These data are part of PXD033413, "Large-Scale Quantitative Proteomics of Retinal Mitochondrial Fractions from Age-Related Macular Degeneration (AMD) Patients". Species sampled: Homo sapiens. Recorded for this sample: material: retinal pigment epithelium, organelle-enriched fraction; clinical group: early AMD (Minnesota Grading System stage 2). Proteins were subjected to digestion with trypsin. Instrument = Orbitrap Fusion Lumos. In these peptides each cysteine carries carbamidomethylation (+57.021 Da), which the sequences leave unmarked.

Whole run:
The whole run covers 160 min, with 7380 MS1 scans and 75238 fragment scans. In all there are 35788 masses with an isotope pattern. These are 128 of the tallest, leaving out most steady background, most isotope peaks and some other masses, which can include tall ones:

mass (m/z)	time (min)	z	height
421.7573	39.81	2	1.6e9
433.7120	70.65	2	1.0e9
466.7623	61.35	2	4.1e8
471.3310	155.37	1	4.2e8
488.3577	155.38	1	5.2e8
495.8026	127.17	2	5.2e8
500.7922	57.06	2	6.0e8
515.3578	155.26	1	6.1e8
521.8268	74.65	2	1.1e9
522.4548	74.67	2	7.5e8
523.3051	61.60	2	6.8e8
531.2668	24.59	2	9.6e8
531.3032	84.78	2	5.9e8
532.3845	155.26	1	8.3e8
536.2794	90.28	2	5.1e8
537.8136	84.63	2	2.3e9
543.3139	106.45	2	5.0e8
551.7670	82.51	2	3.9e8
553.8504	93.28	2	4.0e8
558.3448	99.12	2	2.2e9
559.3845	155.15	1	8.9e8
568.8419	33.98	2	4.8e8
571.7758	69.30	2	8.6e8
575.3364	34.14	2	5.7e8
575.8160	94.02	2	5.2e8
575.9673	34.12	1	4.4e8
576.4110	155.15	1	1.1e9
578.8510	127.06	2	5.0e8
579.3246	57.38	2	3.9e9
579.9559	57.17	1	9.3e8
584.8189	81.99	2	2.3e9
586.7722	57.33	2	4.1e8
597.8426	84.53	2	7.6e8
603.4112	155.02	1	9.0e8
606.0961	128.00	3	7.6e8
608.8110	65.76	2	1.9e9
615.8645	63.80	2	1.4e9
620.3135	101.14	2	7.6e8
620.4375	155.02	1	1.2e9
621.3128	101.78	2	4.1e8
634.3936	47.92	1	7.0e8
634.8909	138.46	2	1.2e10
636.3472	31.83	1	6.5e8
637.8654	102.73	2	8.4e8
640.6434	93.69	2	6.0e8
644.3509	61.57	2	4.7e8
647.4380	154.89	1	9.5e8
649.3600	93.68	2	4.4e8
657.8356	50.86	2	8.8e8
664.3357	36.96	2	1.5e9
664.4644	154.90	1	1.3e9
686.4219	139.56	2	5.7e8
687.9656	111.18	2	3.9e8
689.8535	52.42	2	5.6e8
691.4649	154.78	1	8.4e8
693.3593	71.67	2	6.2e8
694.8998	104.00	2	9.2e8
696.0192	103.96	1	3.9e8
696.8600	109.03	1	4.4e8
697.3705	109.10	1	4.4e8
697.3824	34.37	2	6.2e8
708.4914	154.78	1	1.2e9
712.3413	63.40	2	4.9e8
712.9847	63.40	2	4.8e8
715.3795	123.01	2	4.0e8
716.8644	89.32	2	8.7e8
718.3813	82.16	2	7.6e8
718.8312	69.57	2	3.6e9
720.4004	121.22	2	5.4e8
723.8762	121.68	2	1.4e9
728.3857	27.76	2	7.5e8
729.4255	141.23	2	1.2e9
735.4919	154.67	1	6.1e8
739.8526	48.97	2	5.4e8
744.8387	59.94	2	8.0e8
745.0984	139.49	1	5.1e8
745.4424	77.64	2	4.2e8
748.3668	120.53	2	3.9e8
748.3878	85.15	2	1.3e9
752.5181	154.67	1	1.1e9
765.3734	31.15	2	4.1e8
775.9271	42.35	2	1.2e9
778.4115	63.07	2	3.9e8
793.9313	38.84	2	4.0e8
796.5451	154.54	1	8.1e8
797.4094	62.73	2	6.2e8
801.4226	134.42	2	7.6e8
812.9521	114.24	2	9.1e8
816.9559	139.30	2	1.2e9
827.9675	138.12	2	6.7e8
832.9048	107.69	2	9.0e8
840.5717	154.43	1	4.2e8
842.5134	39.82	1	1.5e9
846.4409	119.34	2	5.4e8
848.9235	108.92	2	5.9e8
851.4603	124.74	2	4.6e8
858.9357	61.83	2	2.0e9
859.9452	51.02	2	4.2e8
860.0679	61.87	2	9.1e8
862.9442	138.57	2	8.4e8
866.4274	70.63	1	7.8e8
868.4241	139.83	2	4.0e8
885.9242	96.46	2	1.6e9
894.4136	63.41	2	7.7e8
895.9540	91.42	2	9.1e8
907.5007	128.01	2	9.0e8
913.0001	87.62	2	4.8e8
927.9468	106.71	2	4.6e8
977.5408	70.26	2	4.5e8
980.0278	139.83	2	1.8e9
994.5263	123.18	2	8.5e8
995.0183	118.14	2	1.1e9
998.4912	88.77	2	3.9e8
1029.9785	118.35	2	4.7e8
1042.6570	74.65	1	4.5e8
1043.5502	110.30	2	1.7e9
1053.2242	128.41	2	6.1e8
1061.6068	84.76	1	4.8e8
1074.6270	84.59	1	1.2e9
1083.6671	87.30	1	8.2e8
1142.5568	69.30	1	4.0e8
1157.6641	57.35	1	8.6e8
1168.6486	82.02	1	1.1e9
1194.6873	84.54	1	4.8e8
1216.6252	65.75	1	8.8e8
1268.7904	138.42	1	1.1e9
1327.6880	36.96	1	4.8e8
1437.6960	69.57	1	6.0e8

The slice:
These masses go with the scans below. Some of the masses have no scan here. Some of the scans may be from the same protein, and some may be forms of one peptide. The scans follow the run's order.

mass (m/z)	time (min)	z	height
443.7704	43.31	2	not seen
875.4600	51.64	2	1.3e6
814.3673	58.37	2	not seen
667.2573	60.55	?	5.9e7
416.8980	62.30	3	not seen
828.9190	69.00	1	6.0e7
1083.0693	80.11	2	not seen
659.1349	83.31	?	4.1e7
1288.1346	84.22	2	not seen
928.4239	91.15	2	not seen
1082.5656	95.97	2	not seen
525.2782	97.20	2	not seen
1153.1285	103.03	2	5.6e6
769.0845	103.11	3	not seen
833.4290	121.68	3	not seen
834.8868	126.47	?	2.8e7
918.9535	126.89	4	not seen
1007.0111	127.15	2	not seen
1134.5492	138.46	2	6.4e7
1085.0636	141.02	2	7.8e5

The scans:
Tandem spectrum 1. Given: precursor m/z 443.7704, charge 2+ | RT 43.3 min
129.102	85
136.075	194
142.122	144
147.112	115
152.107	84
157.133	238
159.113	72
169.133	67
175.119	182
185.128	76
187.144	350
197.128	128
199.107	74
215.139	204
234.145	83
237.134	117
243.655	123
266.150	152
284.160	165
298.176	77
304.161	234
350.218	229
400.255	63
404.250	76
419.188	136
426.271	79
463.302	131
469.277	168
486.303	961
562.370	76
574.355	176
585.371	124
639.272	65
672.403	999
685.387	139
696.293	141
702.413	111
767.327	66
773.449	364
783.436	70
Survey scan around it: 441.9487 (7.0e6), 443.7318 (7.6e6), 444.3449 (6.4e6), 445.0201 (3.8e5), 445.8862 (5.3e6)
Peak assignments: y1 +R 175.119 | y4 +PTL 486.303 | y4 2+ 243.655 | y5 +V 585.371 | y6 +S 672.403 | y7 +T 773.449 | b2 +LT 215.139 | y4-NH3 469.277 | b2-H2O 197.128 | b3-H2O 284.160 | a2 187.144 | internal PT 199.107 | internal VPT 298.176
Peptide: LTSVPTLR, 0.99

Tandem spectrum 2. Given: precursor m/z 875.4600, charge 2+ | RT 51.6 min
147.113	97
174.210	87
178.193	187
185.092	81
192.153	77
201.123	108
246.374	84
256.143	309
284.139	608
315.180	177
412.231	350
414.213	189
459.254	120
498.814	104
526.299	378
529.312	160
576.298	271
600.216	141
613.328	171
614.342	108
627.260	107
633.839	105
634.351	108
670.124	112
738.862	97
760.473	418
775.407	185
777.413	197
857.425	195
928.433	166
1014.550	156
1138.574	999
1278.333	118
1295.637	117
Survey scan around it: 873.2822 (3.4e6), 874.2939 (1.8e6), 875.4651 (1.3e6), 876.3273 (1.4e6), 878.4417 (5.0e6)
Peak assignments: y1 +K 147.113 | y5 526.299 | y6 +S 613.328 | y9 +AED 928.433 | y11 +PL 1138.574 | y12 2+ +K 633.839 | y14 2+ +PW 775.407 | b2 +TV 201.123
Peptide: TVPWKPLAEDSPPGQK, 0.90

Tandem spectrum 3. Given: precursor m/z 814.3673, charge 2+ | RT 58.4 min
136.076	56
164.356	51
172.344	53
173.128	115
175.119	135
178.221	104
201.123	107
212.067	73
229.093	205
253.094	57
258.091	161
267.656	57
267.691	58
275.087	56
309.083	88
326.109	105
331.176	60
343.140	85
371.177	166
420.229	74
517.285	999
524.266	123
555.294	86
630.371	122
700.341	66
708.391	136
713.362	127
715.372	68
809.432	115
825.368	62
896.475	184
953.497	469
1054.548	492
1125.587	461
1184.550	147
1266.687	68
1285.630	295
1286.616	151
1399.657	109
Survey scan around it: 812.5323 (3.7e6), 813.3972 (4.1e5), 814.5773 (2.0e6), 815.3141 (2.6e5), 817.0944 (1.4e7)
Peak assignments: y1 +R 175.119 | y4 +FMA 524.266 | y6 +AL 708.391 | y7 +T 809.432 | y8 +S 896.475 | y9 +G 953.497 | y10 +T 1054.548 | y11 +A 1125.587 | y12 +C 1285.630 | y13 +N 1399.657 | y13 2+ 700.341 | b2 +NN 229.093 | b3 +N 343.140 | b2-NH3 212.067 | b3-NH3 326.109
Peptide: NNNCATGSTALFMAR, 0.99

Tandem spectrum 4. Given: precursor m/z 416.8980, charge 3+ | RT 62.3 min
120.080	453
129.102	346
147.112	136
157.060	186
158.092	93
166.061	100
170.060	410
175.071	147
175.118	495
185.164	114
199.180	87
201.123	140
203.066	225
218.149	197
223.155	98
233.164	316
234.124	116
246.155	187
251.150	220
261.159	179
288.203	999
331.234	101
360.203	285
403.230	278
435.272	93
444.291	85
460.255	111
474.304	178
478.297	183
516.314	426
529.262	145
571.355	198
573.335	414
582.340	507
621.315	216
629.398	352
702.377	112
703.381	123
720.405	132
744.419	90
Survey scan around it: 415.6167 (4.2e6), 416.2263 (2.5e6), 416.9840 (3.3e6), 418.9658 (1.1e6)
Peak assignments: y1 +K 147.112 | y2 +A 218.149 | y3 +L 331.234 | y4 +F 478.297 | b5 529.262 | y1-H2O 129.102 | y2-NH3 201.123 | F immonium 120.080
Peptide: AKDVDLEFLAK, 0.85

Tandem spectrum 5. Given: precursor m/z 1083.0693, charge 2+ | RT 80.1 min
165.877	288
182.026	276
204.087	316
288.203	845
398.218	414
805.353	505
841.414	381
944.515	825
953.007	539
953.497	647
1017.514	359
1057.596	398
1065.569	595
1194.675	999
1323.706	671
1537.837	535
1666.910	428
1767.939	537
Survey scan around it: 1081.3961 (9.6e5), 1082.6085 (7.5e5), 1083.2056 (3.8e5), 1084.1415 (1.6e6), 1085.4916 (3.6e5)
Peak assignments: y8 944.515 | y9 +L 1057.596 | y10 +H 1194.675 | y11 +E 1323.706 | y13 +TL 1537.837 | y15 +TE 1767.939 | y16 2+ +H 953.007 | b3 +LFH 398.218 | y17-H2O 2+ 1017.514
Peptide: LFHTETLEHLQEINIATR, 0.90

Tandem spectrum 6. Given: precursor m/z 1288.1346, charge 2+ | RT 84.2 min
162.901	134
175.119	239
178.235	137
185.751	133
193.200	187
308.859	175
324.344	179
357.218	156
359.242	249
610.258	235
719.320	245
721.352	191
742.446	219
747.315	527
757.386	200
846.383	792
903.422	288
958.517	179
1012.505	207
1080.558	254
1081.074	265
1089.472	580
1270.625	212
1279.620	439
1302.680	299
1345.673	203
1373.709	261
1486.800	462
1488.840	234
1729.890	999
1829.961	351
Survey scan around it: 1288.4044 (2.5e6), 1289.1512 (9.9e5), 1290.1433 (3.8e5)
Peak assignments: y1 +R 175.119 | y3 +AI 359.242 | y7 742.446 | y9 +SE 958.517 | y12 +ALC 1302.680 | y13 +A 1373.709 | y14 +L 1486.800 | y17 +GAD 1729.890 | y21 2+ 1080.558 | b6 610.258 | b7 +H 747.315 | b8 +V 846.383 | b11 +GAD 1089.472 | a7 719.320 | p-NH3 2+ 1279.620
Peptide: ANETHGHVGADLAALCSEAALQAIR, 0.99

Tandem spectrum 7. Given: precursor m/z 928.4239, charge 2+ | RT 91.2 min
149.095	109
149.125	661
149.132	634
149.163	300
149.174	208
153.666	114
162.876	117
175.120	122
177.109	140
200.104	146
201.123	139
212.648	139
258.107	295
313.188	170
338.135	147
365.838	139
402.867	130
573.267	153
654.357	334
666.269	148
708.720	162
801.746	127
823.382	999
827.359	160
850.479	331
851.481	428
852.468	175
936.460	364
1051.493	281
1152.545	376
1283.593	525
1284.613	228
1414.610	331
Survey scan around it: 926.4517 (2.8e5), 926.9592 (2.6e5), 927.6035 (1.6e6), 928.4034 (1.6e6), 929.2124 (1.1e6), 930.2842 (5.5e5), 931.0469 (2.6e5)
Peak assignments: y7 823.382 | y8 +L 936.460 | y9 +D 1051.493 | y10 +T 1152.545 | y11 +M 1283.593 | y12 +M 1414.610 | b3 +LAQ 313.188 | b5 +EM 573.267 | y14-H2O 2+ 827.359
Peptide: LAQEMMTDLPSSFEEK, 0.90

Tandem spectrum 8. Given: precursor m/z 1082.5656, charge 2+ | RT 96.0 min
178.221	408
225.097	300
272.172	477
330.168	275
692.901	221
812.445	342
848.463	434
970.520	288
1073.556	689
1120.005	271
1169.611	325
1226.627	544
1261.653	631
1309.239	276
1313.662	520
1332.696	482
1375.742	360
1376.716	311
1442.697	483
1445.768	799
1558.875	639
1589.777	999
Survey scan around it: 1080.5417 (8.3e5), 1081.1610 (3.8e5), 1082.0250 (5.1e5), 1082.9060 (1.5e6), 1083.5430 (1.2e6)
Peak assignments: y2 +PR 272.172 | y8 848.463 | y12 1261.653 | y13 +A 1332.696 | y14 +L 1445.768 | y15 +L 1558.875 | y18 2+ +PFH 970.520 | b2 +HS 225.097 | p-H2O 2+ 1073.556
Peptide: HSPFHLLAGLQDGTLAAYPR, 0.90

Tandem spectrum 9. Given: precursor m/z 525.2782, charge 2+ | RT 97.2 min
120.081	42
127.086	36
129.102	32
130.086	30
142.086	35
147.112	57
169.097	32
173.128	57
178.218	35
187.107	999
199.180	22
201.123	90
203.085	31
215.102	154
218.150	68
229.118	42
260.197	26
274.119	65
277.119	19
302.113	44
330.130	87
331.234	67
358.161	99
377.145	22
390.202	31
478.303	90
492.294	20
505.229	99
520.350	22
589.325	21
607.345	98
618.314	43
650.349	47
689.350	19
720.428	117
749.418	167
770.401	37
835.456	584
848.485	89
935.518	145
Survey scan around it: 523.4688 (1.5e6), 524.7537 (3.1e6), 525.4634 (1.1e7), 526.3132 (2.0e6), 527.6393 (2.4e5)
Relative to scan 4, the neutral mass is about 199.13 Da lighter. Recurring here: scan 4's y1, y2, y3 and y4. Shifted by that mass: that scan's b5 to 330.130 (b3 here).
Peak assignments: y1 +K 147.112 | y2 +A 218.150 | y3 +L 331.234 | y4 +F 478.303 | y5 +E 607.345 | y6 +L 720.428 | y7 +D 835.456 | b2 +DV 215.102 | b3 +D 330.130 | y1-H2O 129.102 | y1-NH3 130.086 | y2-NH3 201.123 | a2 187.107 | internal DL 229.118 | internal EF 277.119 | internal DLE 358.161 | internal LEF 390.202 | internal DLEF 505.229 | F immonium 120.081
Peptide: DVDLEFLAK, 0.99

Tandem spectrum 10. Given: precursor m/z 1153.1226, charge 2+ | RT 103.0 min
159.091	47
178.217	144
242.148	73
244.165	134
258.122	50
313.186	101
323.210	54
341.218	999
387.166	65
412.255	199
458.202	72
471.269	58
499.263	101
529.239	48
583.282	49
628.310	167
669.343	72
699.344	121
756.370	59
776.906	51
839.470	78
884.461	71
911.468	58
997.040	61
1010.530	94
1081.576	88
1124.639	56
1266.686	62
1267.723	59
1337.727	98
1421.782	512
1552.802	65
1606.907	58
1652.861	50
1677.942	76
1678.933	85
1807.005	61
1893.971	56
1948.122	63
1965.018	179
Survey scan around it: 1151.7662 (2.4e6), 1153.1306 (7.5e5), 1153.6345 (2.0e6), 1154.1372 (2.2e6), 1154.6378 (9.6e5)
Peak assignments: y2 +PK 244.165 | y3 +P 341.218 | y4 +A 412.255 | y10 1124.639 | y13 +PLS 1421.782 | y15 +GK 1606.907 | y16 +A 1677.942 | y16 2+ 839.470 | y17 +E 1807.005 | y18 2+ +W 997.040 | b3 +AAV 242.148 | b4 +A 313.186 | b5 +W 499.263 | b6 +E 628.310 | b7 +A 699.344 | b8 +G 756.370 | b9 +K 884.461 | b15 1552.802 | b15 2+ 776.906 | b18 +IEV 1893.971 | b19 +A 1965.018 | y3-H2O 323.210 | a5 471.269 | internal AW 258.122 | internal AWE 387.166 | internal AWEA 458.202 | internal PLSIEE 669.343 | W immonium 159.091 | y16 M+1 1678.933
Peptide: AAVAWEAGKPLSIEEIEVAPPK, 0.99

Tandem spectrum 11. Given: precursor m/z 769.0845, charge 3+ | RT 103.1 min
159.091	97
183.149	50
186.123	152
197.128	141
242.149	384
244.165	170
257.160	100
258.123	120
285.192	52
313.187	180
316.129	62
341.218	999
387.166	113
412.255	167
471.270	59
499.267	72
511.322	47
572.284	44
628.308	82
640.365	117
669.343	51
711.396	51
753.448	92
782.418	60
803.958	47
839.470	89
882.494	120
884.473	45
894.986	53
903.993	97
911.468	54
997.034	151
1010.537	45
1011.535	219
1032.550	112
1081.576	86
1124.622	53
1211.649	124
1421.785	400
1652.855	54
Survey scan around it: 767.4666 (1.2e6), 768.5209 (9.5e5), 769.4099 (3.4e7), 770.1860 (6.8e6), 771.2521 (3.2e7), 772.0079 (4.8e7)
Same neutral mass as scan 10, at another charge and at about the same time. The peaks in common include scan 10's b6, y2, y3, y4, y10, y13, y16 2+ and y18 2+.
Peak assignments: y2 +PK 244.165 | y3 +P 341.218 | y4 +A 412.255 | y5 +V 511.322 | y6 +E 640.365 | y7 +I 753.448 | y8 +E 882.494 | y9 +E 1011.535 | y10 +I 1124.622 | y11 +S 1211.649 | y13 +PL 1421.785 | y13 2+ 711.396 | y15 2+ +GK 803.958 | y16 2+ +A 839.470 | y17 2+ +E 903.993 | y18 2+ +W 997.034 | y19 2+ +A 1032.550 | b3 +AAV 242.149 | b4 +A 313.187 | b5 +W 499.267 | b6 +E 628.308 | y17-H2O 2+ 894.986 | a4 285.192 | a5 471.270 | internal GK 186.123 | internal AGK 257.160 | internal AW 258.123 | internal WE 316.129 | internal AWE 387.166 | internal PLSIEE 669.343 | W immonium 159.091
Peptide: AAVAWEAGKPLSIEEIEVAPPK, 0.99

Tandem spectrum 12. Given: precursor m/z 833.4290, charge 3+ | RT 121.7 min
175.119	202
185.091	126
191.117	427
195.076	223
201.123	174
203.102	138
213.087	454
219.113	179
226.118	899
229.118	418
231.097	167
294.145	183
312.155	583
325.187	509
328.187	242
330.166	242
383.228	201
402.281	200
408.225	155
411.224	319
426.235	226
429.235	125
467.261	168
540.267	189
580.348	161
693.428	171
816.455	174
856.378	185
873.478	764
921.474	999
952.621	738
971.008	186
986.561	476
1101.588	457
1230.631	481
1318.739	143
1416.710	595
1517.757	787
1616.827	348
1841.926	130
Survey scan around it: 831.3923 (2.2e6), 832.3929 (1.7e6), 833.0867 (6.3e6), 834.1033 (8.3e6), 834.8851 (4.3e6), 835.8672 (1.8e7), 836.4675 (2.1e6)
Peak assignments: y1 +R 175.119 | y3 +VK 402.281 | y7 816.455 | y8 +G 873.478 | y9 +I 986.561 | y10 +D 1101.588 | y11 +E 1230.631 | y12 +W 1416.710 | y13 +T 1517.757 | y14 +V 1616.827 | y16 +PQ 1841.926 | y16 2+ 921.474 | y17 2+ +V 971.008 | b2 +ET 231.097 | b3 +V 330.166 | b4 +V 429.235 | b2-H2O 213.087 | b3-H2O 312.155 | b4-H2O 411.224 | b5-H2O 540.267 | a2 203.102 | internal TV 201.123 | internal PQ 226.118 | internal VE 229.118 | internal VPQ 325.187 | internal VVE 328.187 | internal PQVT 426.235
Peptide: ETVVEVPQVTWEDIGGLEDVKR, 0.99

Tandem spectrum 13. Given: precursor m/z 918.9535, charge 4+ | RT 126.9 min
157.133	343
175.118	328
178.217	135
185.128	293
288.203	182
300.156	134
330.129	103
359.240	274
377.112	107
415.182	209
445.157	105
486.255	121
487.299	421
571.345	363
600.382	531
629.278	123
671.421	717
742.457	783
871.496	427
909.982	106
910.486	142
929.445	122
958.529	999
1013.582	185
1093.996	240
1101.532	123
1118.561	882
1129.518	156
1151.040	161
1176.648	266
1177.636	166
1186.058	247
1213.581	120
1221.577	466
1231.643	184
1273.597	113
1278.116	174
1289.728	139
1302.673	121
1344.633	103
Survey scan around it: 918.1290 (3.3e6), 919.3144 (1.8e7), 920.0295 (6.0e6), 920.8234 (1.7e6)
Relative to scan 6, the neutral mass is about 1097.53 Da heavier. Recurring here: that scan's y1, y3, y7, y9 and y12.
Peak assignments: y1 +R 175.118 | y2 +I 288.203 | y3 +A 359.240 | y4 +Q 487.299 | y5 +L 600.382 | y6 +A 671.421 | y7 +A 742.457 | y8 +E 871.496 | y9 +S 958.529 | y10 +C 1118.561 | y11 +L 1231.643 | y12 +A 1302.673 | b2 +LA 185.128 | b3 +D 300.156 | b4 +D 415.182 | b6 +VD 629.278 | b21 2+ 1093.996 | b23 2+ +LA 1186.058 | b24 2+ +A 1221.577 | b25 2+ +L 1278.116 | y10-NH3 1101.532 | a2 157.133 | internal DDV 330.129 | internal CSE 377.112 | internal DDVD 445.157
Peptide: LADDVDLEQVANETHGHVGADLAALCSEAALQAIR, 0.99

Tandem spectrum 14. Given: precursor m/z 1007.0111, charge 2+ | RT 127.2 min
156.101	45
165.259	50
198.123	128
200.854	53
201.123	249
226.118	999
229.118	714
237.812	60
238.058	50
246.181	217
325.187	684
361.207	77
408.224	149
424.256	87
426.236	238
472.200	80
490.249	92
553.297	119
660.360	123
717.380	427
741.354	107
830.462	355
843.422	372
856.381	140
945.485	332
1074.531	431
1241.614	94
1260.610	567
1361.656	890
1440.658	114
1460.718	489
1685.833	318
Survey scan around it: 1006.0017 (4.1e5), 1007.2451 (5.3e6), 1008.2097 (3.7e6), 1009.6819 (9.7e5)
Peak assignments: y2 +VK 246.181 | y3 +D 361.207 | y4 +E 490.249 | y6 +GL 660.360 | y7 +G 717.380 | y8 +I 830.462 | y9 +D 945.485 | y10 +E 1074.531 | y11 +W 1260.610 | y12 +T 1361.656 | y13 +V 1460.718 | y15 +PQ 1685.833 | y15 2+ 843.422 | b2 +VE 229.118 | b5 +VPQ 553.297 | a2 201.123 | internal PQ-CO 198.123 | internal PQ 226.118 | internal VPQ 325.187 | internal VPQV 424.256 | internal PQVT 426.236 | internal PQVTWE 741.354
Peptide: VEVPQVTWEDIGGLEDVK, 0.99

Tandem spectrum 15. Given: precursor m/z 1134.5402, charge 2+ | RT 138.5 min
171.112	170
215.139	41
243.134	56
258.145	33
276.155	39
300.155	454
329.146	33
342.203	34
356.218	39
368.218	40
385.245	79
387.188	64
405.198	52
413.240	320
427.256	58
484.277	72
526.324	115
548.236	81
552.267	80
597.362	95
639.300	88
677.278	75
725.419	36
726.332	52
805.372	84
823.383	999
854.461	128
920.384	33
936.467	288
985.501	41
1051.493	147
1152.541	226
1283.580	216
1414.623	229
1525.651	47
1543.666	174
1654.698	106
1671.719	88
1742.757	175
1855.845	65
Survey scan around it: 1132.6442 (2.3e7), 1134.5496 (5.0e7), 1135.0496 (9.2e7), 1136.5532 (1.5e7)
Against scan 7, the neutral mass is about 412.23 Da heavier. Shared peaks include scan 7's y7, y8, y9, y10, y11 and y12. Moved by the same mass: scan 7's b3 to 725.419 (b7 here), b5 to 985.501 (b9 here).
Peak assignments: y2 +EK 276.155 | y3 +E 405.198 | y4 +F 552.267 | y5 +S 639.300 | y6 +S 726.332 | y7 +P 823.383 | y8 +L 936.467 | y9 +D 1051.493 | y10 +T 1152.541 | y11 +M 1283.580 | y12 +M 1414.623 | y13 +E 1543.666 | y14 +Q 1671.719 | y15 +A 1742.757 | y16 +L 1855.845 | b2 +AV 171.112 | b3 +E 300.155 | b4 +I 413.240 | b5 +L 526.324 | b6 +A 597.362 | b7 +Q 725.419 | b8 +E 854.461 | b9 +M 985.501 | y2-H2O 258.145 | y3-H2O 387.188 | y7-H2O 805.372 | y13-H2O 1525.651 | y14-NH3 1654.698 | a4 385.245 | internal EI-CO 215.139 | internal EI 243.134 | internal AQE 329.146 | internal VEI 342.203 | internal EIL 356.218 | internal EILA 427.256 | internal PSSFE 548.236 | internal PSSFEE 677.278
Peptide: AVEILAQEMMTDLPSSFEEK, 0.99

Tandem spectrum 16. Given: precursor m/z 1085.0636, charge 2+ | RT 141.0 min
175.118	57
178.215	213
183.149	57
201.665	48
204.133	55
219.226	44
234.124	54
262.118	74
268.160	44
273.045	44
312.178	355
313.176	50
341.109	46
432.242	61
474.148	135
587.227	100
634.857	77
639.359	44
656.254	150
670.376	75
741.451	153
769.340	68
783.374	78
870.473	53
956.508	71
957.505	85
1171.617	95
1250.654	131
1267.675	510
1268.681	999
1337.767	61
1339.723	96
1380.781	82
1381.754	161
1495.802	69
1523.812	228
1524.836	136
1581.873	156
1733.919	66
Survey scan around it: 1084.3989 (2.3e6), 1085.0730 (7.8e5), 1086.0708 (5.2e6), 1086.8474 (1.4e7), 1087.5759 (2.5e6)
Peak assignments: y2 +GK 204.133 | y4 +LD 432.242 | y7 +PLV 741.451 | y11 1171.617 | y13 +PA 1339.723 | y13 2+ 670.376 | y15 +PS 1523.812 | y17 +PL 1733.919 | b2 +NF 262.118 | a2 234.124
Peptide: NFSSPLPSPAGMLEPLVLDGK, 0.90

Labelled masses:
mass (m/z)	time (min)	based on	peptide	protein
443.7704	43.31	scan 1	LTSVPTLR	BCO1
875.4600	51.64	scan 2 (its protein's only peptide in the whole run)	TVPWKPLAEDSPPGQK	PIGV (rests on one peptide)
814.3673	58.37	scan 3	NNNCATGSTALFMAR	SCP2
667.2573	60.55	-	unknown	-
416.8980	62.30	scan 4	AKDVDLEFLAK	VCP
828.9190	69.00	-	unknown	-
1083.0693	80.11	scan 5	LFHTETLEHLQEINIATR	ARHGEF10L
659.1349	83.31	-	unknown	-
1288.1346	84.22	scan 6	ANETHGHVGADLAALCSEAALQAIR	VCP
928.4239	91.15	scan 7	LAQEMMTDLPSSFEEK	SCP2
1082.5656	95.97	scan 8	HSPFHLLAGLQDGTLAAYPR	ARHGEF10L
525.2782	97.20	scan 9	DVDLEFLAK	VCP
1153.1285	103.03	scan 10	AAVAWEAGKPLSIEEIEVAPPK	ADH5
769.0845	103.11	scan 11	AAVAWEAGKPLSIEEIEVAPPK	ADH5
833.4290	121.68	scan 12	ETVVEVPQVTWEDIGGLEDVKR	VCP
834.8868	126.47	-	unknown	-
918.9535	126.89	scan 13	LADDVDLEQVANETHGHVGADLAALCSEAALQAIR	VCP
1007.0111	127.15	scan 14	VEVPQVTWEDIGGLEDVK	VCP
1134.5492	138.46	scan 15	AVEILAQEMMTDLPSSFEEK	SCP2
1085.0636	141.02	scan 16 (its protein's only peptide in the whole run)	NFSSPLPSPAGMLEPLVLDGK	MAP4K2 (rests on one peptide)

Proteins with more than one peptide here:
- Scans 3, 7 and 15: 3 peptides of Sterol carrier protein 2 (SCP2, P22307). These scans cover residues 91-105 and 251-270 of its 547 residues.
- Scans 4, 6, 9, 12, 13 and 14: 6 peptides of Transitional endoplasmic reticulum ATPase (VCP, P55072). These scans cover residues 390-424, 466-487 and 667-677 of its 806 residues.
- Scans 5 and 8: 2 peptides of Rho guanine nucleotide exchange factor 10-like protein (ARHGEF10L, Q9HCE6). These scans cover residues 932-951 and 1038-1055 of its 1279 residues.